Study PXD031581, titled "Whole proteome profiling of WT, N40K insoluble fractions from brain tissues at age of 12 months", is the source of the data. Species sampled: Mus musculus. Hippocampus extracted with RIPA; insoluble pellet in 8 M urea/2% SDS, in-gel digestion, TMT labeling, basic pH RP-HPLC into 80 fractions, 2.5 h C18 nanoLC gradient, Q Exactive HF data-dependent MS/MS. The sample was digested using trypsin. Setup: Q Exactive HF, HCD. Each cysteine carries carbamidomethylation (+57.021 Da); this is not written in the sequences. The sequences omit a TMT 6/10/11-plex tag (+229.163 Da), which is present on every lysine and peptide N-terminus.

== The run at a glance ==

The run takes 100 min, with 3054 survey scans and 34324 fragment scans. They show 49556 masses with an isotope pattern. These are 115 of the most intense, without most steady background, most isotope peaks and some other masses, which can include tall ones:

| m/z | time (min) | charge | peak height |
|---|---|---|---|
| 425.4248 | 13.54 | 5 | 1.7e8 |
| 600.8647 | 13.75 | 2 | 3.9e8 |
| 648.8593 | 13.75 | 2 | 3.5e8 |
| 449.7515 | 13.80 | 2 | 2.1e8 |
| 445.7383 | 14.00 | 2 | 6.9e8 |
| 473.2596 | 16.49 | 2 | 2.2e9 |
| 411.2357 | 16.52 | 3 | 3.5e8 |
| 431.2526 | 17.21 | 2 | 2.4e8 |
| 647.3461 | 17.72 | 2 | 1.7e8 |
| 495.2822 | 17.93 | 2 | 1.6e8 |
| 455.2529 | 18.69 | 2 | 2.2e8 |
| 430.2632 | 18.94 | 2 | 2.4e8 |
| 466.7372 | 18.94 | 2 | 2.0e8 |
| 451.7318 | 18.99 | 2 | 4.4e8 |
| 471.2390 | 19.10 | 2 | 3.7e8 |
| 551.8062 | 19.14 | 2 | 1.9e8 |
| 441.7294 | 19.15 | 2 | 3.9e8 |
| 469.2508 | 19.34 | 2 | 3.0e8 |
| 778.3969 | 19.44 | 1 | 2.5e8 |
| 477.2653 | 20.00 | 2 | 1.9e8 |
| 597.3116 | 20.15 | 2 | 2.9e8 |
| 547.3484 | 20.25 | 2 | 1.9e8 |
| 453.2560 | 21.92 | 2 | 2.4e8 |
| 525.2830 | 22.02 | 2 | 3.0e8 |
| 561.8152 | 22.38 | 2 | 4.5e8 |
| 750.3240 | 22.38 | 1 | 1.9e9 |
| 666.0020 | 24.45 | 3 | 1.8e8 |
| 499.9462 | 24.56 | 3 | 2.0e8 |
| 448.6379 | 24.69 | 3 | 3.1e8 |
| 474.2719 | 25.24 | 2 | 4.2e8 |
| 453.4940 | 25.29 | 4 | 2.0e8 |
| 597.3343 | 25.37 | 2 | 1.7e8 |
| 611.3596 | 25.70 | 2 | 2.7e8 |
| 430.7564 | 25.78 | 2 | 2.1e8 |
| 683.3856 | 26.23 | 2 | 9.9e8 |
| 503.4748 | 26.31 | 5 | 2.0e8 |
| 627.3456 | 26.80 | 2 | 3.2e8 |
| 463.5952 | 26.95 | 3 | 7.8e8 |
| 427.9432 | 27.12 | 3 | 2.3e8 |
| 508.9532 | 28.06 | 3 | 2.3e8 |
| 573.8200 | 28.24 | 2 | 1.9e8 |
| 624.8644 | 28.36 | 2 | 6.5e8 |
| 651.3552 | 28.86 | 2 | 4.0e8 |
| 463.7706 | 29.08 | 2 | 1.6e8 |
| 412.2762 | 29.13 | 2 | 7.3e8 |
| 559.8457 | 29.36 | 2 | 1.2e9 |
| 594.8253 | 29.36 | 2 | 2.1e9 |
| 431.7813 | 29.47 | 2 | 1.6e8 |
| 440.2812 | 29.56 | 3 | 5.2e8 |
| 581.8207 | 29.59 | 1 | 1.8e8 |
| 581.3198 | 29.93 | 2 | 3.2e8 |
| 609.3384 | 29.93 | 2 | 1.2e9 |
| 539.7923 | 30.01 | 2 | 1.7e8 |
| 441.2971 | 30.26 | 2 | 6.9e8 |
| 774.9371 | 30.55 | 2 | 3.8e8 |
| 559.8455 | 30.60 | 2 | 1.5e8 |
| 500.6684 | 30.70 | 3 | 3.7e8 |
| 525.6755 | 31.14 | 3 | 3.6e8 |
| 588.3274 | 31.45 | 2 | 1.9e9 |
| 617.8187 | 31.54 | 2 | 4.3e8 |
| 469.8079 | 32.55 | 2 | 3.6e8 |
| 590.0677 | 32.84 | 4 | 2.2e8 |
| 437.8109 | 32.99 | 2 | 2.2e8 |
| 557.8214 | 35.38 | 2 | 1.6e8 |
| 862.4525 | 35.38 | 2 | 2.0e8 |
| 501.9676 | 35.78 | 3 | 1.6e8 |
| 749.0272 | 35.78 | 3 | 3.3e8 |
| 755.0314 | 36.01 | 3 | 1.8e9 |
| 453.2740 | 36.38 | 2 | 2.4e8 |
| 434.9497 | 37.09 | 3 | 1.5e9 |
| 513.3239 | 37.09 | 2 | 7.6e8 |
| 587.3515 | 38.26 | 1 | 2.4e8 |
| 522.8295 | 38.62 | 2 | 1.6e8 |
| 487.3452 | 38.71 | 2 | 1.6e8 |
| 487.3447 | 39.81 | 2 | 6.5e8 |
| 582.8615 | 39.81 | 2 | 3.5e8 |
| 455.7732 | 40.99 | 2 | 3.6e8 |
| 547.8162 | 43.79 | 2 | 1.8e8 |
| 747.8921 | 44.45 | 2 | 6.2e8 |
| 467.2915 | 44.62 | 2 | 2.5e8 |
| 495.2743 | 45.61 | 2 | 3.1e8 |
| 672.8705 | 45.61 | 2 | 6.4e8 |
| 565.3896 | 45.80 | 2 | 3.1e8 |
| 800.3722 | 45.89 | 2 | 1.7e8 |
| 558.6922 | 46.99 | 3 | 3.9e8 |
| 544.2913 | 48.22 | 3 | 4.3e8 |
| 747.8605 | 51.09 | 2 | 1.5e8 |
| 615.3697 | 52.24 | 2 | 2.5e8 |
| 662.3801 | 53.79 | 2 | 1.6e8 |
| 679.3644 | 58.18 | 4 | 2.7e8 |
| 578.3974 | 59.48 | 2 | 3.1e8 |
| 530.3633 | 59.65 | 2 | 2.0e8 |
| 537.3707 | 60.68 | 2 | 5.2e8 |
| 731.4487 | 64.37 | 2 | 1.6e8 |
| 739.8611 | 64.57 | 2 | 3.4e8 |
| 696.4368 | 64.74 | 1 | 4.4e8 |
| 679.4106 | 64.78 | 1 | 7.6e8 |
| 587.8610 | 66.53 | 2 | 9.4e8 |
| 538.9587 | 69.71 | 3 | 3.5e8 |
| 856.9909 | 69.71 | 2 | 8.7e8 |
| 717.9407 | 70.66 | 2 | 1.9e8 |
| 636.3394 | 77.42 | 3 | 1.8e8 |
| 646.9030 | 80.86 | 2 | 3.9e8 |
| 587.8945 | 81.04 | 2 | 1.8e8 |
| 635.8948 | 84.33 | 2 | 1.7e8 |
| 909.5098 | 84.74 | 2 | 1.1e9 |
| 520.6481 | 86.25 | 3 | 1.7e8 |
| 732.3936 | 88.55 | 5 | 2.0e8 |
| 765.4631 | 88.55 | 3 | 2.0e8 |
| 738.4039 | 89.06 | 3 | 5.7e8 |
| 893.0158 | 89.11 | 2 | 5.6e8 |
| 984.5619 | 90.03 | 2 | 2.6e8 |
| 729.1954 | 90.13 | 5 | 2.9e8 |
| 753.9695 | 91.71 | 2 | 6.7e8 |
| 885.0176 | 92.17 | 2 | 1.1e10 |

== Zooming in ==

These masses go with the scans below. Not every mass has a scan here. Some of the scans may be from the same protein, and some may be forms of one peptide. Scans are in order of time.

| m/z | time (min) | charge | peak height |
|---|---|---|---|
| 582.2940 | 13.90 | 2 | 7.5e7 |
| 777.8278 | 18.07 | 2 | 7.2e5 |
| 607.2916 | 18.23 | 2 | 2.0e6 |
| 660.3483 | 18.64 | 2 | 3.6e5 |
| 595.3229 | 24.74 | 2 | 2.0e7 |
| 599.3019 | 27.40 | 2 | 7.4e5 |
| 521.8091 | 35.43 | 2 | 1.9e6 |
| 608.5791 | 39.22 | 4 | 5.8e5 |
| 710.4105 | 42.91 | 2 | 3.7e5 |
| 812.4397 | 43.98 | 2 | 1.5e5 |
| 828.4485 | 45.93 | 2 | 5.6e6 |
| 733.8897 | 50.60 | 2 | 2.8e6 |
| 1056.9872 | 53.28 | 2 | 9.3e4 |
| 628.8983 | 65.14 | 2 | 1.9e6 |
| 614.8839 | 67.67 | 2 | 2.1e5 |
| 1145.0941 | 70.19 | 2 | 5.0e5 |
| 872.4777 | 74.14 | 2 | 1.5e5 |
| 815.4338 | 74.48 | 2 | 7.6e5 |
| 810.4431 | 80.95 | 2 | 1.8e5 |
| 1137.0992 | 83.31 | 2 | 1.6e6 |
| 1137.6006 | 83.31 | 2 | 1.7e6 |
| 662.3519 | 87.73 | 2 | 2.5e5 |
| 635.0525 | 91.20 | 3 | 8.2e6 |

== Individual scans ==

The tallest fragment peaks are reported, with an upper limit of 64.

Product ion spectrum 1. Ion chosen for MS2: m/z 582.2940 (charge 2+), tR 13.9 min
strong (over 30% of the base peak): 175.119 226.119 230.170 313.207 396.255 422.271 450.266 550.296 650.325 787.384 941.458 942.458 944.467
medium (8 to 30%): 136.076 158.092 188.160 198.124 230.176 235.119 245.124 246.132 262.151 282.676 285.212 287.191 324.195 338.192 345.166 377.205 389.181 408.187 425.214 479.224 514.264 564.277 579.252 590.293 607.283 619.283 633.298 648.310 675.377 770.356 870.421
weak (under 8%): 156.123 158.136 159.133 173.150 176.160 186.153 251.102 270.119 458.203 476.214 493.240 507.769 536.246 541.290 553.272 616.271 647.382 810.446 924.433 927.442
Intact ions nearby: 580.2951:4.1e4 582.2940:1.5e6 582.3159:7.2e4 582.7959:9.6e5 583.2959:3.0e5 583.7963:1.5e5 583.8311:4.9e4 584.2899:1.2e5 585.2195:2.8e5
Best candidate: M(+15.99)HPQYSR (secure, 99%)
Source protein: Hexokinase-1 (Hk1, P17710)
Peak identities: 175.119 y1 | 262.151 y2 | 425.214 y3 | 553.272 y4 | 650.325 y5 | 787.384 y6 | 377.205 b1 | 514.264 b2 | 158.092 y1-NH3 | 245.124 y2-NH3 | 408.187 y3-NH3 | 536.246 y4-NH3 | 633.298 y5-NH3 | 770.356 y6-NH3 | 450.266 b2-CH4SO | 675.377 b4-CH4SO | 550.296 parent-CH4SO++ | 389.181 internal PQY | 476.214 internal PQYS | 136.076 immonium Y | 230.170 whole tag

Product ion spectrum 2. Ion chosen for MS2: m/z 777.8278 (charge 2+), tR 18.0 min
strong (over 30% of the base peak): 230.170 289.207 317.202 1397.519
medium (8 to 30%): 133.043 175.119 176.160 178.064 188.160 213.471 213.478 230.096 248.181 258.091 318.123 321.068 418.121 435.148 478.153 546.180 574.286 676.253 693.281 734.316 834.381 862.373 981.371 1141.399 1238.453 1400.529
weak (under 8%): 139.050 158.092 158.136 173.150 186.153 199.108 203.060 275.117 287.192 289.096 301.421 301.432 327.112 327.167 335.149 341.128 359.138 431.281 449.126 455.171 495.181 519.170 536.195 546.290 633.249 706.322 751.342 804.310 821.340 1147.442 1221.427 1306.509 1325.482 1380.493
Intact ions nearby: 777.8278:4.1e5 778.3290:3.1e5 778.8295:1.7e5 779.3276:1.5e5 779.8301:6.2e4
Best candidate: SPCCQPTCCR (secure, 99%)
Source protein: Keratin associated protein 9-21 (Krtap9-21, A2A4M2) (or a close relative), a common contaminant
Peak identities: 175.119 y1 | 335.149 y2 | 495.181 y3 | 693.281 y5 | 821.340 y6 | 981.371 y7 | 1141.399 y8 | 1238.453 y9 | 317.202 b1 | 574.286 b3 | 734.316 b4 | 862.373 b5 | 158.092 y1-NH3 | 318.123 y2-NH3 | 478.153 y3-NH3 | 676.253 y5-NH3 | 804.310 y6-NH3 | 1221.427 y9-NH3 | 289.207 a1 | 546.290 a3 | 706.322 a4 | 834.381 a5 | 327.167 internal QPT | 341.128 internal PTC-H2O | 359.138 internal PTC | 418.121 internal PCC | 449.126 internal CCQ | 519.170 internal PTCC | 546.180 internal PCCQ | 133.043 immonium C(cam) | 230.170 whole tag

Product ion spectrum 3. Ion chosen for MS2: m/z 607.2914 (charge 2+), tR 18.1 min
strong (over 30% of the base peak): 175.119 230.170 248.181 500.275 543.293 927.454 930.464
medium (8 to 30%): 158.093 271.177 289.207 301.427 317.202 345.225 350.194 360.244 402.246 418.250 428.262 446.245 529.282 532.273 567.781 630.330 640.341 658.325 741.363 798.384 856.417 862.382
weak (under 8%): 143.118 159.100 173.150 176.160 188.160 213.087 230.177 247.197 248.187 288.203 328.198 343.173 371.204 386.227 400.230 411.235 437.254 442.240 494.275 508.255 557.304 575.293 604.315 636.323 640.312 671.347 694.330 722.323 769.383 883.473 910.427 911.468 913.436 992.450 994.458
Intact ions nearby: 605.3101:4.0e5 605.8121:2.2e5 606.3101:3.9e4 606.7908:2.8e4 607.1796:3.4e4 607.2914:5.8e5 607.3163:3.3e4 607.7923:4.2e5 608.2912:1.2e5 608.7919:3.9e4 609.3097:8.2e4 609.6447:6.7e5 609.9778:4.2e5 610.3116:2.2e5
Best candidate: SEM(+15.99)EM(+15.99)GLR (secure, 99%)
Source protein: Hexokinase-1 (Hk1, P17710)
Peak identities: 175.119 y1 | 288.203 y2 | 345.225 y3 | 317.202 b1 | 446.245 b2 | 722.323 b4 | 158.093 y1-NH3 | 271.177 y2-NH3 | 328.198 y3-NH3 | 428.262 y4-CH4SO | 557.304 y5-CH4SO | 529.282 b3-CH4SO | 658.325 b4-CH4SO | 862.382 b6-CH4SO | 289.207 a1 | 418.250 a2 | 694.330 a4 | 575.293 parent-CH4SO++ | 230.170 whole tag

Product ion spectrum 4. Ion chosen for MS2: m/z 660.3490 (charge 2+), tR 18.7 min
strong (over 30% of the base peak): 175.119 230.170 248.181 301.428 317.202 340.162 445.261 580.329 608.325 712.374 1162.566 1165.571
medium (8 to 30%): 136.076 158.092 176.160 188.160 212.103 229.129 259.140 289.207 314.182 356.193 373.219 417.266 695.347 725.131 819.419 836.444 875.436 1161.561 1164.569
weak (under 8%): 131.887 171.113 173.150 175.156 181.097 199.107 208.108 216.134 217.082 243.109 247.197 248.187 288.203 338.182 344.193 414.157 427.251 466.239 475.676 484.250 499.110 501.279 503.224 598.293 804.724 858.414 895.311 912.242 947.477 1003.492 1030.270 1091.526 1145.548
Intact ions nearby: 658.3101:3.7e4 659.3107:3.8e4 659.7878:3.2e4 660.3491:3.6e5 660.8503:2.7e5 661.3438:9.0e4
Best candidate: SQYPNQPTR (secure, 99%)
Source protein: COUP transcription factor 2 (Nr2f2, P43135)
Peak identities: 175.119 y1 | 373.219 y3 | 501.279 y4 | 712.374 y6 | 875.436 y7 | 1003.492 y8 | 317.202 b1 | 445.261 b2 | 608.325 b3 | 819.419 b5 | 947.477 b6 | 158.092 y1-NH3 | 259.140 y2-NH3 | 356.193 y3-NH3 | 484.250 y4-NH3 | 598.293 y5-NH3 | 695.347 y6-NH3 | 858.414 y7-NH3 | 427.251 b2-H2O | 289.207 a1 | 417.266 a2 | 580.329 a3 | 171.113 internal PT-CO | 181.097 internal PT-H2O | 199.107 internal PT | 212.103 internal PN | 243.109 internal NQ | 340.162 internal PNQ | 503.224 internal QYPN | 136.076 immonium Y | 230.170 whole tag

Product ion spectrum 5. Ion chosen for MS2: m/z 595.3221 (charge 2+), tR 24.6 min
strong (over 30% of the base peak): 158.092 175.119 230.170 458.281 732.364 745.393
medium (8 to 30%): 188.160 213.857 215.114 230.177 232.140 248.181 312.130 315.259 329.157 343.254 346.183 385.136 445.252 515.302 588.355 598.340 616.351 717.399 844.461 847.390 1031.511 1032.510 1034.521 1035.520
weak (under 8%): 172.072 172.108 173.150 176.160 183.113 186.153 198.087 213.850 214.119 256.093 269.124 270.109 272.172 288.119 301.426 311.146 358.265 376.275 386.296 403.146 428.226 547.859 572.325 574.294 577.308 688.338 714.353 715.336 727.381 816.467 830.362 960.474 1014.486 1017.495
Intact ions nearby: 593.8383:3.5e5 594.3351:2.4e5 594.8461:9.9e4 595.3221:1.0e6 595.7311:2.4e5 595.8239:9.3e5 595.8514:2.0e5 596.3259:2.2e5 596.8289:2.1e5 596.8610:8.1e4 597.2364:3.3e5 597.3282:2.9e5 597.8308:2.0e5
Best candidate: LDGTEVNGR (secure, 99%)
Source protein: Serine/arginine-rich splicing factor 4 (Srsf4, Q8VE97)
Peak identities: 175.119 y1 | 232.140 y2 | 346.183 y3 | 445.252 y4 | 574.294 y5 | 732.364 y7 | 847.390 y8 | 343.254 b1 | 458.281 b2 | 515.302 b3 | 616.351 b4 | 745.393 b5 | 844.461 b6 | 158.092 y1-NH3 | 215.114 y2-NH3 | 329.157 y3-NH3 | 428.226 y4-NH3 | 714.353 y7-H2O | 715.336 y7-NH3 | 830.362 y8-NH3 | 598.340 b4-H2O | 727.381 b5-H2O | 315.259 a1 | 588.355 a4 | 717.399 a5 | 816.467 a6 | 172.072 internal NG | 214.119 internal VN | 270.109 internal GTE-H2O | 288.119 internal GTE | 403.146 internal DGTE | 230.170 whole tag

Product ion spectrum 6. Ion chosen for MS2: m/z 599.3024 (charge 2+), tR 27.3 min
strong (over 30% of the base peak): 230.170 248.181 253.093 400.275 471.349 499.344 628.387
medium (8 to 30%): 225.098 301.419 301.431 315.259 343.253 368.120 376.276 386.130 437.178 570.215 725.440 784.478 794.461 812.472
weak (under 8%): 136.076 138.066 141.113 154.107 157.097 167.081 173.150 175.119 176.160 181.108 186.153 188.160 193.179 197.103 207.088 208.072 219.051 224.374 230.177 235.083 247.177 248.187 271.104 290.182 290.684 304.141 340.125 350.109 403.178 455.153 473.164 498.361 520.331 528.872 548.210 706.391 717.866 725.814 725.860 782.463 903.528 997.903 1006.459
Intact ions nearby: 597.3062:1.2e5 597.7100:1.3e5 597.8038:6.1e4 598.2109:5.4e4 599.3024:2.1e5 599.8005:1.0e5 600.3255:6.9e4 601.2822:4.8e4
Best candidate: LGVEPSHDD (secure, 99%)
Source protein: Hexokinase-1 (Hk1, P17710)
Peak identities: 386.130 y3 | 473.164 y4 | 570.215 y5 | 343.253 b1 | 400.275 b2 | 499.344 b3 | 628.387 b4 | 725.440 b5 | 812.472 b6 | 368.120 y3-H2O | 455.153 y4-H2O | 794.461 b6-H2O | 315.259 a1 | 471.349 a3 | 784.478 a6 | 157.097 internal GV | 197.103 internal SH-CO | 207.088 internal SH-H2O | 225.098 internal SH | 253.093 internal HD | 340.125 internal SHD | 437.178 internal PSHD | 230.170 whole tag

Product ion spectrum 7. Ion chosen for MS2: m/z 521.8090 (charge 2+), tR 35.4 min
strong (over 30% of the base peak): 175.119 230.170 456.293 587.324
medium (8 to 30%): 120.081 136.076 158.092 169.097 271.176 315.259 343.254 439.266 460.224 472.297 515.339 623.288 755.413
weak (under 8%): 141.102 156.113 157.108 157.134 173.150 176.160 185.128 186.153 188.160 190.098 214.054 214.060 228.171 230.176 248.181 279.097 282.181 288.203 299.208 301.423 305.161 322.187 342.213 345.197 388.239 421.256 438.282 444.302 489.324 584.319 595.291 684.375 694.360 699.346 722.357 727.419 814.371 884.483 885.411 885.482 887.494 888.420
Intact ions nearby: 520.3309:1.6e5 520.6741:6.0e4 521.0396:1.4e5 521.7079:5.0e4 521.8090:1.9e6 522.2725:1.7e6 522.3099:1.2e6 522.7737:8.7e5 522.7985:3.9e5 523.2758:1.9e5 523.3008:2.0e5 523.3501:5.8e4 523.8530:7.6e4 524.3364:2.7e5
Best candidate: LEDPAIR (probable, 90%); alternatively LEDPALR (outside chance, 5%)
The sequence fits with Ile and with Leu.
Source protein: Ryanodine receptor 2 (Ryr2, E9Q401)
Peak identities (first sequence): 175.119 y1 | 288.203 y2 | 456.293 y4 | 343.254 b1 | 472.297 b2 | 587.324 b3 | 684.375 b4 | 755.413 b5 | 157.108 y1-H2O | 158.092 y1-NH3 | 271.176 y2-NH3 | 342.213 y3-NH3 | 438.282 y4-H2O | 439.266 y4-NH3 | 315.259 a1 | 444.302 a2 | 727.419 a5 | 141.102 internal PA-CO | 157.134 internal AI-CO | 169.097 internal PA | 185.128 internal AI | 282.181 internal PAI | 230.170 whole tag

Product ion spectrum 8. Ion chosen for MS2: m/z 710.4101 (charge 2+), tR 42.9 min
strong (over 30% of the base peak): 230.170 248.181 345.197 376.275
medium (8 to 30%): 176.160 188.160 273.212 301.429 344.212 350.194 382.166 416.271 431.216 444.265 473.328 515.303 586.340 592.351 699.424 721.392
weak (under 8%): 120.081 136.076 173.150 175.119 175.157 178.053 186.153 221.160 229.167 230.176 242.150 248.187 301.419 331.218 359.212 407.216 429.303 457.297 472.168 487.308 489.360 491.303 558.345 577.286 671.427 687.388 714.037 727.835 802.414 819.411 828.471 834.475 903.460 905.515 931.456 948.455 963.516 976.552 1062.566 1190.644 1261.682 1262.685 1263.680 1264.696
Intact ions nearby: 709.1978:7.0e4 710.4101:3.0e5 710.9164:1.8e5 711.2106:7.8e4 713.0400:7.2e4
Best candidate: DVAAIETDK (secure, 99%)
Source protein: Hexokinase-1 (Hk1, P17710)
Peak identities: 376.275 y1 | 491.303 y2 | 592.351 y3 | 721.392 y4 | 834.475 y5 | 905.515 y6 | 976.552 y7 | 345.197 b1 | 444.265 b2 | 515.303 b3 | 586.340 b4 | 699.424 b5 | 828.471 b6 | 416.271 a2 | 487.308 a3 | 558.345 a4 | 671.427 a5 | 242.150 internal VAA | 230.170 whole tag

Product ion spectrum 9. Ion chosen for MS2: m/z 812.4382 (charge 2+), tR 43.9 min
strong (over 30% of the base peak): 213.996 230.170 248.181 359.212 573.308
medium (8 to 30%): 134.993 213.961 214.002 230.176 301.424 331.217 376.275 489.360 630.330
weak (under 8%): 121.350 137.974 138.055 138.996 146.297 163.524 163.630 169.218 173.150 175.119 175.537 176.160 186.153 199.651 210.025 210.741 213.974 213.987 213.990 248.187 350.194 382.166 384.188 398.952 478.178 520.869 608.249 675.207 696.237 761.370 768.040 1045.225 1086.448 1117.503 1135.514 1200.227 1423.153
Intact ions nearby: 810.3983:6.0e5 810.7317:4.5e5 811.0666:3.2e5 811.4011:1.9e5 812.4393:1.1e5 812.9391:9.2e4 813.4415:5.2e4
Best candidate: EVDGMGTSEIK (secure, 99%)
Source protein: Ryanodine receptor 2 (Ryr2, E9Q401)
Peak identities: 376.275 y1 | 489.360 y2 | 359.212 b1 | 573.308 b3 | 630.330 b4 | 761.370 b5 | 1135.514 b9 | 1117.503 b9-H2O | 331.217 a1 | 230.170 whole tag

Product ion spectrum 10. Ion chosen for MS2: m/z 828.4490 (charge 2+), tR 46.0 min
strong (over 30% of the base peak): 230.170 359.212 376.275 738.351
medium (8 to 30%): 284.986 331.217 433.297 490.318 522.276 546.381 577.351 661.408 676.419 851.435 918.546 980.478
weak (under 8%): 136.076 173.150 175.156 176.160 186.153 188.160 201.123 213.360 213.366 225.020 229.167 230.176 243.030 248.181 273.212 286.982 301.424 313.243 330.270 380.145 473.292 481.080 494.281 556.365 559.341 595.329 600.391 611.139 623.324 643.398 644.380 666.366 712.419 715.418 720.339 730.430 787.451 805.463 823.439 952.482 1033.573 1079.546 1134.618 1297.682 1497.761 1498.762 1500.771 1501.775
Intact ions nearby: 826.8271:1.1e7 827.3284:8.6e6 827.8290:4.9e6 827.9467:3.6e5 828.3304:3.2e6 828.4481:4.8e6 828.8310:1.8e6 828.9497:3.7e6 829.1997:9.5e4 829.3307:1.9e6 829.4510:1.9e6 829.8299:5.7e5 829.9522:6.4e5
Best candidate: EYTDLEVSNK (secure, 99%)
Source protein: Reticulon-4 (Rtn4, Q99P72)
Peak identities: 376.275 y1 | 490.318 y2 | 577.351 y3 | 676.419 y4 | 805.463 y5 | 918.546 y6 | 1033.573 y7 | 1134.618 y8 | 1297.682 y9 | 359.212 b1 | 522.276 b2 | 623.324 b3 | 738.351 b4 | 851.435 b5 | 980.478 b6 | 1079.546 b7 | 473.292 y2-NH3 | 559.341 y3-H2O | 787.451 y5-H2O | 720.339 b4-H2O | 331.217 a1 | 494.281 a2 | 595.329 a3 | 823.439 a5 | 952.482 a6 | 380.145 internal YTD | 136.076 immonium Y | 230.170 whole tag

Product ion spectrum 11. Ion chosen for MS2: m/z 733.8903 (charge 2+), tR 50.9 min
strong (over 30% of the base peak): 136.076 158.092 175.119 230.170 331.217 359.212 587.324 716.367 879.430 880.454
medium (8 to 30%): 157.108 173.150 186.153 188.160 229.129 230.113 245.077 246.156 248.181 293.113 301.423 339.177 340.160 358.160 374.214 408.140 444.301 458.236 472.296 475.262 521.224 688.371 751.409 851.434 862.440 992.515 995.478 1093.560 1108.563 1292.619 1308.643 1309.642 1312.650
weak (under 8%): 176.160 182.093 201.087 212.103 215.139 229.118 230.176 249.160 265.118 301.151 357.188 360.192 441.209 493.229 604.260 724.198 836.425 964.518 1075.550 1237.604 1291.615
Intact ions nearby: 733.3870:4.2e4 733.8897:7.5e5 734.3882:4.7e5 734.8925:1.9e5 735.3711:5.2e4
Best candidate: EIDEYITQAR (secure, 99%)
Source protein: Receptor expression-enhancing protein 2 (Reep2, Q8VCD6)
Peak identities: 175.119 y1 | 246.156 y2 | 374.214 y3 | 475.262 y4 | 751.409 y6 | 880.454 y7 | 995.478 y8 | 1108.563 y9 | 359.212 b1 | 472.296 b2 | 587.324 b3 | 716.367 b4 | 879.430 b5 | 992.515 b6 | 1093.560 b7 | 157.108 y1-H2O | 158.092 y1-NH3 | 229.129 y2-NH3 | 357.188 y3-NH3 | 458.236 y4-NH3 | 862.440 y7-H2O | 1075.550 b7-H2O | 331.217 a1 | 444.301 a2 | 688.371 a4 | 851.434 a5 | 964.518 a6 | 212.103 internal TQ-H2O | 215.139 internal IT | 229.118 internal ID | 230.113 internal TQ | 245.077 internal DE | 265.118 internal EY-CO | 293.113 internal EY | 301.151 internal TQA | 358.160 internal IDE | 408.140 internal DEY | 521.224 internal IDEY | 136.076 immonium Y | 230.170 whole tag

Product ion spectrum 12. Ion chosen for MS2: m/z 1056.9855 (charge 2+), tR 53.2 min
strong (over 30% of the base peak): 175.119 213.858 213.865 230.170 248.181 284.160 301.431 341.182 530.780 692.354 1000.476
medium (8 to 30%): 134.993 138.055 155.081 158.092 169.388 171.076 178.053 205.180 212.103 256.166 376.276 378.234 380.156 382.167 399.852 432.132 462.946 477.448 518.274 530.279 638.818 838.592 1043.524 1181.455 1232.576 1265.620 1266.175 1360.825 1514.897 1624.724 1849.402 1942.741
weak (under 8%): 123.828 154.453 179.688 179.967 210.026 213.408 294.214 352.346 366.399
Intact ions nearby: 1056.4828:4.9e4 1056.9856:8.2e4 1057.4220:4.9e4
Best candidate: unidentified

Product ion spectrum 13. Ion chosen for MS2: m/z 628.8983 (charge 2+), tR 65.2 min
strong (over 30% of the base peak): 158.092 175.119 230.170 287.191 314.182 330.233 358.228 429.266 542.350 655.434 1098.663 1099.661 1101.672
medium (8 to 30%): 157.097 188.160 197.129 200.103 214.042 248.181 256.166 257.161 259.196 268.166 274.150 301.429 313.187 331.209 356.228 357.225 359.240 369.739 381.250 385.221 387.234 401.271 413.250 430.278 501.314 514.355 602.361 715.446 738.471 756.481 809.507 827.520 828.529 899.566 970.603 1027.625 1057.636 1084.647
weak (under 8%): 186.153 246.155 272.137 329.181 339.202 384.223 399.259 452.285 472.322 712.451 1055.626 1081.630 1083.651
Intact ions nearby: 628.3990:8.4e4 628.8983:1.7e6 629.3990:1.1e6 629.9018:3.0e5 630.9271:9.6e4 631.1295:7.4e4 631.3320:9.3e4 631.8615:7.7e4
Best candidate: GAALITAVGVR (secure, 99%)
Source protein: Hexokinase-1 (Hk1, P17710)
Peak identities: 175.119 y1 | 331.209 y3 | 430.278 y4 | 501.314 y5 | 602.361 y6 | 715.446 y7 | 828.529 y8 | 899.566 y9 | 970.603 y10 | 287.191 b1 | 358.228 b2 | 429.266 b3 | 542.350 b4 | 655.434 b5 | 756.481 b6 | 827.520 b7 | 158.092 y1-NH3 | 257.161 y2-NH3 | 314.182 y3-NH3 | 413.250 y4-NH3 | 738.471 b6-H2O | 809.507 b7-H2O | 259.196 a1 | 330.233 a2 | 401.271 a3 | 514.355 a4 | 157.097 internal VG | 256.166 internal AAL | 329.181 internal TAVG | 399.259 internal ALIT | 230.170 whole tag

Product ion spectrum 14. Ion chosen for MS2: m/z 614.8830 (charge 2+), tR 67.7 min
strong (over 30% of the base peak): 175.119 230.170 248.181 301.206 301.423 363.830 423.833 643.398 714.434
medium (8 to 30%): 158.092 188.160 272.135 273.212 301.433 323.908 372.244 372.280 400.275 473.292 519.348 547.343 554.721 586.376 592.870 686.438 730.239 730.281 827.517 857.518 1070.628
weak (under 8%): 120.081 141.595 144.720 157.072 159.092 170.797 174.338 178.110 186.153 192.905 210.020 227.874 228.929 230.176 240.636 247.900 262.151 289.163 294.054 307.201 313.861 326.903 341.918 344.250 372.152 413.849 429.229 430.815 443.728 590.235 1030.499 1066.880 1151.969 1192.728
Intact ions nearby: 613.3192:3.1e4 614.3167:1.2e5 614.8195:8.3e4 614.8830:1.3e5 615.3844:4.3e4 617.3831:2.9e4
Best candidate: AATLGAILNR (secure, 99%)
Source protein: Hexokinase-1 (Hk1, P17710)
Peak identities: 175.119 y1 | 289.163 y2 | 857.518 y8 | 301.206 b1 | 372.244 b2 | 473.292 b3 | 586.376 b4 | 643.398 b5 | 714.434 b6 | 827.517 b7 | 158.092 y1-NH3 | 272.135 y2-NH3 | 273.212 a1 | 344.250 a2 | 686.438 a6 | 230.170 whole tag

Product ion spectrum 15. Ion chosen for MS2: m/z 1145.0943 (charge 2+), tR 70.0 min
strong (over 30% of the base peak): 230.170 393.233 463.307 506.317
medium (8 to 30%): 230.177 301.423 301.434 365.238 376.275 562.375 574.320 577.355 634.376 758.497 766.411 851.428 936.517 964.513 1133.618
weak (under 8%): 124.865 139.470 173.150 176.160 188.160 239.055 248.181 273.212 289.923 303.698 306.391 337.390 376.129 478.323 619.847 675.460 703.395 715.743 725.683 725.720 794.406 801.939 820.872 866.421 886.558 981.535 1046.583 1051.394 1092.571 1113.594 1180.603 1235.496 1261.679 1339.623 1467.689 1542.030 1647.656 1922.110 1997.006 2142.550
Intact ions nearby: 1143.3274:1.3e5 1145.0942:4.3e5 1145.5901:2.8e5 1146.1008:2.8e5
Best candidate: YLAGCGLQSCQM(+15.99)LVSK (secure, 99%)
Source protein: Ryanodine receptor 2 (Ryr2, E9Q401)
Peak identities: 376.275 y1 | 463.307 y2 | 562.375 y3 | 675.460 y4 | 393.233 b1 | 506.317 b2 | 577.355 b3 | 634.376 b4 | 794.406 b5 | 851.428 b6 | 964.513 b7 | 1092.571 b8 | 1339.623 b10 | 1467.689 b11 | 758.497 y5-CH4SO | 886.558 y6-CH4SO | 1046.583 y7-CH4SO | 1133.618 y8-CH4SO | 1261.679 y9-CH4SO | 365.238 a1 | 478.323 a2 | 766.411 a5 | 936.517 a7 | 376.129 internal QSC | 230.170 whole tag

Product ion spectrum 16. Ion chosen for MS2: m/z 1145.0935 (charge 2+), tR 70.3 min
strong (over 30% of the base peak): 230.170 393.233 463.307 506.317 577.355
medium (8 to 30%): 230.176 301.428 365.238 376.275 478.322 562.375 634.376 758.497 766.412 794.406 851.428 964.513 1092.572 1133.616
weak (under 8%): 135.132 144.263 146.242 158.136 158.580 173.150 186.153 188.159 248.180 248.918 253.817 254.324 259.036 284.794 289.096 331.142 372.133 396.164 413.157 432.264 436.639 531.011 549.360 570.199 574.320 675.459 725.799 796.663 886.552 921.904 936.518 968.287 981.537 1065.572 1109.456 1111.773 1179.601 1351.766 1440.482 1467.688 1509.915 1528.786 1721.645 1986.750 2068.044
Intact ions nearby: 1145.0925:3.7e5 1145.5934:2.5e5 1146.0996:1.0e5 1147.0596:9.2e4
Same precursor as scan 15 and at about the same time. The peaks in common include scan 15's b6, b7, b8, b11, y1, y2, y3 and y4.
Best candidate: YLAGCGLQSCQM(+15.99)LVSK (secure, 99%)
Source protein: Ryanodine receptor 2 (Ryr2, E9Q401)
Peak identities: 376.275 y1 | 463.307 y2 | 562.375 y3 | 675.459 y4 | 393.233 b1 | 506.317 b2 | 577.355 b3 | 634.376 b4 | 794.406 b5 | 851.428 b6 | 964.513 b7 | 1092.572 b8 | 1179.601 b9 | 1467.688 b11 | 758.497 y5-CH4SO | 886.552 y6-CH4SO | 1133.616 y8-CH4SO | 365.238 a1 | 478.322 a2 | 549.360 a3 | 766.412 a5 | 936.518 a7 | 289.096 internal CQ | 331.142 internal CGL | 230.170 whole tag

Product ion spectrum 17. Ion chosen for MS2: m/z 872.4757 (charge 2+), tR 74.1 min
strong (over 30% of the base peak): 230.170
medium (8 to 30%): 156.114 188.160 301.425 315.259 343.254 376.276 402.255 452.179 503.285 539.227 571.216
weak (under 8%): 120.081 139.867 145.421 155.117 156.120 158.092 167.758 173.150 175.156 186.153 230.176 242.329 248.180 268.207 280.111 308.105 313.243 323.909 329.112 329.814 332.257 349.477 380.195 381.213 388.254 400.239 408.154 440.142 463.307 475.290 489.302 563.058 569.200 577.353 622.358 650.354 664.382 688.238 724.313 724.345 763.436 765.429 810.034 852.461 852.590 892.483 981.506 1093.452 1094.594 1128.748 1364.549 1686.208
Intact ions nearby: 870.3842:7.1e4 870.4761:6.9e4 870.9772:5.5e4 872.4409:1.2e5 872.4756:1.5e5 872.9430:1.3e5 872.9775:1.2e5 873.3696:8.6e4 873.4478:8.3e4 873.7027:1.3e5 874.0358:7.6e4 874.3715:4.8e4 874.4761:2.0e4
Best candidate: LCFLESTSNSK (secure, 99%)
Source protein: Ryanodine receptor 2 (Ryr2, E9Q401)
Peak identities: 376.276 y1 | 463.307 y2 | 577.353 y3 | 664.382 y4 | 765.429 y5 | 852.461 y6 | 981.506 y7 | 1094.594 y8 | 343.254 b1 | 503.285 b2 | 650.354 b3 | 763.436 b4 | 892.483 b5 | 315.259 a1 | 475.290 a2 | 622.358 a3 | 120.081 immonium F | 230.170 whole tag

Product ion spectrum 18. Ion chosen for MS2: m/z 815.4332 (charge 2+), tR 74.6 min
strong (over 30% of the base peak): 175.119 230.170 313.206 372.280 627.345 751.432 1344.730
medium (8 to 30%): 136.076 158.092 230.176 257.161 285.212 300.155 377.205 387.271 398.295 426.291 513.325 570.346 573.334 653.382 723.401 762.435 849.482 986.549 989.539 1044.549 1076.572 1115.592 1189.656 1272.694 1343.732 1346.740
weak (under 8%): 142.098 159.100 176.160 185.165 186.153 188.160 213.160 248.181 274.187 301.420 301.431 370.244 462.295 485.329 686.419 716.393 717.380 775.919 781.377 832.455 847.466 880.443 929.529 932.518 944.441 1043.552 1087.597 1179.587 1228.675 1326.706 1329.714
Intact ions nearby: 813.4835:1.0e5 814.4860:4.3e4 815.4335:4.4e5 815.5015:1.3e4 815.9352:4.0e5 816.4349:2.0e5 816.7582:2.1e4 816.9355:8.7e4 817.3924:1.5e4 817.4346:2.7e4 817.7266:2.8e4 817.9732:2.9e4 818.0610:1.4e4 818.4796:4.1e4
Best candidate: M(+15.99)ISGM(+15.99)YLGEIVR (secure, 99%)
Source protein: Hexokinase-1 (Hk1, P17710) (or a close relative)
Peak identities: 175.119 y1 | 274.187 y2 | 387.271 y3 | 573.334 y5 | 686.419 y6 | 849.482 y7 | 377.205 b1 | 781.377 b5 | 944.441 b6 | 158.092 y1-NH3 | 257.161 y2-NH3 | 370.244 y3-NH3 | 832.455 y7-NH3 | 932.518 y8-CH4SO | 989.539 y9-CH4SO | 1076.572 y10-CH4SO | 1189.656 y11-CH4SO | 426.291 b2-CH4SO | 513.325 b3-CH4SO | 570.346 b4-CH4SO | 717.380 b5-CH4SO | 880.443 b6-CH4SO | 1179.587 b9-CH4SO | 462.295 a2 | 136.076 immonium Y | 230.170 whole tag

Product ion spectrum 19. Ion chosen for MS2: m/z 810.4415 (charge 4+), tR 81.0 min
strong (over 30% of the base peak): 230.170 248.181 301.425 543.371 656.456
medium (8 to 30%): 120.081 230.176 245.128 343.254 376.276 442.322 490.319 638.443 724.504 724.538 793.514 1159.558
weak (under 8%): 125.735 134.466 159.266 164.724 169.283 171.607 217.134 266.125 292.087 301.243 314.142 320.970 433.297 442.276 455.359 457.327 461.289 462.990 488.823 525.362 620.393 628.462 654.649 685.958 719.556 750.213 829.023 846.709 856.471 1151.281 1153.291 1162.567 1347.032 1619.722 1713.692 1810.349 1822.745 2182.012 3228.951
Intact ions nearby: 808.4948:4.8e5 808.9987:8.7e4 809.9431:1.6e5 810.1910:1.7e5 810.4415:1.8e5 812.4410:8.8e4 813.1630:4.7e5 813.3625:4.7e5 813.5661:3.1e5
Best candidate: no peptide assigned

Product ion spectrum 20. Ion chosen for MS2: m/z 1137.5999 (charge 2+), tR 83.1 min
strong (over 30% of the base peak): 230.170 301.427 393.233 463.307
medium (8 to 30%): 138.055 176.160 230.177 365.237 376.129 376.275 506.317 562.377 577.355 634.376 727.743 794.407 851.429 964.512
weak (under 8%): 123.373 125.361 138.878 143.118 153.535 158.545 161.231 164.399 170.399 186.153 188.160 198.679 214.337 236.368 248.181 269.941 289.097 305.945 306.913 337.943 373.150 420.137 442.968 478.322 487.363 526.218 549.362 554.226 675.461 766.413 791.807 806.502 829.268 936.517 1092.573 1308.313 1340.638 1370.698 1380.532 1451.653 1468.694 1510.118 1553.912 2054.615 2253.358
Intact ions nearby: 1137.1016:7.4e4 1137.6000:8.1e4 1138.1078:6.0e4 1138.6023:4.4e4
Best candidate: YLAGCGLQSCQMLVSK at M+1 (probable, 95%)
Source protein: Ryanodine receptor 2 (Ryr2, E9Q401)
Peak identities: 376.275 y1 | 463.307 y2 | 562.377 y3 | 675.461 y4 | 806.502 y5 | 393.233 b1 | 506.317 b2 | 577.355 b3 | 634.376 b4 | 794.407 b5 | 851.429 b6 | 964.512 b7 | 1092.573 b8 | 365.237 a1 | 478.322 a2 | 549.362 a3 | 766.413 a5 | 936.517 a7 | 289.097 internal CQ | 376.129 internal QSC | 420.137 internal CQM | 230.170 whole tag

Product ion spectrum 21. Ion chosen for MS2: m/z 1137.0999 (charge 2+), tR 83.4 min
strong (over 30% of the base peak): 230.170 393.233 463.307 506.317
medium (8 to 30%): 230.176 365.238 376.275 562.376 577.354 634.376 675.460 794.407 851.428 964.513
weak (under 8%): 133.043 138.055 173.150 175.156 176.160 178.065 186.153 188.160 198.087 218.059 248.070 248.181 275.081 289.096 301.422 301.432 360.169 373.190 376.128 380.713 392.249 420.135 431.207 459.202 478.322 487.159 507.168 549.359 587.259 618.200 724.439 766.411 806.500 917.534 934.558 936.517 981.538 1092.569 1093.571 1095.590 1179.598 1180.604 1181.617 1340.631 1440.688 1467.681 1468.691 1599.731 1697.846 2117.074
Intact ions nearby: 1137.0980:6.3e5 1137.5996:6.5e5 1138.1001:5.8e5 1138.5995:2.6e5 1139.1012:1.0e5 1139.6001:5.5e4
Compared with scan 16, the neutral mass is about 15.99 Da lighter. The peaks in common include scan 16's b7, b8, b9, b11, y1, y2, y3 and y4.
Best candidate: YLAGCGLQSCQMLVSK (secure, 99%)
Source protein: Ryanodine receptor 2 (Ryr2, E9Q401)
Peak identities: 376.275 y1 | 463.307 y2 | 562.376 y3 | 675.460 y4 | 806.500 y5 | 934.558 y6 | 1181.617 y8 | 393.233 b1 | 506.317 b2 | 577.354 b3 | 634.376 b4 | 794.407 b5 | 851.428 b6 | 964.513 b7 | 1092.569 b8 | 1179.598 b9 | 1467.681 b11 | 917.534 y6-NH3 | 365.238 a1 | 478.322 a2 | 549.359 a3 | 766.411 a5 | 936.517 a7 | 218.059 internal GC | 248.070 internal SC | 275.081 internal GCG | 289.096 internal CQ | 373.190 internal QML | 376.128 internal QSC | 420.135 internal CQM | 459.202 internal CGLQ | 507.168 internal SCQM | 133.043 immonium C(cam) | 230.170 whole tag | 1093.571 b8 13C | 1180.604 b9 13C

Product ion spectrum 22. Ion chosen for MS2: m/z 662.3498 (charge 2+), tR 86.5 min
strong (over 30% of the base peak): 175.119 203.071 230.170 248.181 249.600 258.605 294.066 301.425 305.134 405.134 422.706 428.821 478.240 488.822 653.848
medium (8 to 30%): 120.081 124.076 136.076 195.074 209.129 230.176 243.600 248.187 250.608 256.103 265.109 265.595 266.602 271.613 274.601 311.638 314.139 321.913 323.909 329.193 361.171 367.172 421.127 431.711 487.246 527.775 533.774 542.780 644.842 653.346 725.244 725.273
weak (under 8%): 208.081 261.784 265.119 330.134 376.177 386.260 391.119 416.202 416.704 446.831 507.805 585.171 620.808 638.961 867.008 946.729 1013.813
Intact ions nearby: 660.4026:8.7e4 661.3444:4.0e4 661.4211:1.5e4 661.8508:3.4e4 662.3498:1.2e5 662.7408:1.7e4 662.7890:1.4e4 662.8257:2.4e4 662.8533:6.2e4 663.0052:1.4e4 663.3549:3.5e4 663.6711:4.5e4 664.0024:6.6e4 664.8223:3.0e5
Best candidate: no peptide assigned

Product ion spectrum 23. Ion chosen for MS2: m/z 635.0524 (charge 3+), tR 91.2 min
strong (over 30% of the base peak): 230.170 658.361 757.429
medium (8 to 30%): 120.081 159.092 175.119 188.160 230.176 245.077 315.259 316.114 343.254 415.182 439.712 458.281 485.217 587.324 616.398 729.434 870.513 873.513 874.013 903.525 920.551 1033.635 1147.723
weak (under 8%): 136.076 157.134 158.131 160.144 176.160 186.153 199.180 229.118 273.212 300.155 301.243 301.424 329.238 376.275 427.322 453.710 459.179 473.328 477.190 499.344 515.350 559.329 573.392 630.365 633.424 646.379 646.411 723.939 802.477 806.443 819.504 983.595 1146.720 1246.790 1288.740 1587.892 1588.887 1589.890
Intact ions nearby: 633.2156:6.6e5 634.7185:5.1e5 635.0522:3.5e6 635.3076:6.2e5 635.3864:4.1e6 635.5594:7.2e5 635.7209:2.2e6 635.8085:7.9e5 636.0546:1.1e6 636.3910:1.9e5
Best candidate: IDEAVLITWTKR (secure, 99%)
Source protein: Hexokinase-1 (Hk1, P17710)
Peak identities: 175.119 y1 | 633.424 y3 | 819.504 y4 | 920.551 y5 | 1033.635 y6 | 1146.720 y7 | 343.254 b1 | 458.281 b2 | 587.324 b3 | 658.361 b4 | 757.429 b5 | 870.513 b6 | 983.595 b7 | 515.350 y2-NH3 | 616.398 y3-NH3 | 802.477 y4-NH3 | 903.525 y5-NH3 | 315.259 a1 | 559.329 a3 | 630.365 a4 | 729.434 a5 | 245.077 internal DE | 300.155 internal EAV | 316.114 internal DEA | 415.182 internal DEAV | 159.092 immonium W | 230.170 whole tag

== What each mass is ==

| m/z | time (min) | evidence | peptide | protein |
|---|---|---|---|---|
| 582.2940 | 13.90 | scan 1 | M(+15.99)HPQYSR | Hk1 |
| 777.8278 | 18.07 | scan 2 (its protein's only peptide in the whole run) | SPCCQPTCCR | Krtap9-21 (or a close relative), a contaminant (rests on one peptide) |
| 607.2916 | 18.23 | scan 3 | SEM(+15.99)EM(+15.99)GLR | Hk1 |
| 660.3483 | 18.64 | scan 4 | SQYPNQPTR | Nr2f2 |
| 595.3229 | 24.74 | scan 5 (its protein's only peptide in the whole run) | LDGTEVNGR | Srsf4 (rests on one peptide) |
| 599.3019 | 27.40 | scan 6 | LGVEPSHDD | Hk1 |
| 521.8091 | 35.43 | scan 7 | LEDPAIR | Ryr2 |
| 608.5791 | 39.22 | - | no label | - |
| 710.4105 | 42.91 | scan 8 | DVAAIETDK | Hk1 |
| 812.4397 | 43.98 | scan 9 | EVDGMGTSEIK | Ryr2 |
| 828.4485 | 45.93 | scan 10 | EYTDLEVSNK | Rtn4 |
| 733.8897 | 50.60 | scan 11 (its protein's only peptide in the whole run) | EIDEYITQAR | Reep2 (rests on one peptide) |
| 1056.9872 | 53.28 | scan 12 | no label | - |
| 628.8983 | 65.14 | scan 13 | GAALITAVGVR | Hk1 |
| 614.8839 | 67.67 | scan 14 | AATLGAILNR | Hk1 |
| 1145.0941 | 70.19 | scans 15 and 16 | YLAGCGLQSCQM(+15.99)LVSK | Ryr2 |
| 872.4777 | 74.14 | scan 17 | LCFLESTSNSK | Ryr2 |
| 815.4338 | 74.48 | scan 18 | M(+15.99)ISGM(+15.99)YLGEIVR | Hk1 (or a close relative) |
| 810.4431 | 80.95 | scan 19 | no label | - |
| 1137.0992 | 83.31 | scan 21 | YLAGCGLQSCQMLVSK | Ryr2 |
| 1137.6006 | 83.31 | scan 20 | YLAGCGLQSCQMLVSK at M+1 | Ryr2 |
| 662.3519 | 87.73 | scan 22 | no label | - |
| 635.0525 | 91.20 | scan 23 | IDEAVLITWTKR | Hk1 |

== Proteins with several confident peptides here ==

- Scans 1, 3, 6, 8, 13, 14, 18 and 23: 8 peptides of Hexokinase-1 (Hk1, P17710). These scans cover residues 219-230, 394-402, 415-423, 443-452, 475-481, 549-556, 800-811 and 956-966 of its 974 residues. 1 of the peptides could also come from a close relative.
- Scans 7, 9, 15, 16, 17, 20 and 21: 4 peptides of Ryanodine receptor 2 (Ryr2, E9Q401). These scans cover residues 46-56, 345-355, 2267-2282 and 3518-3524 of its 4966 residues.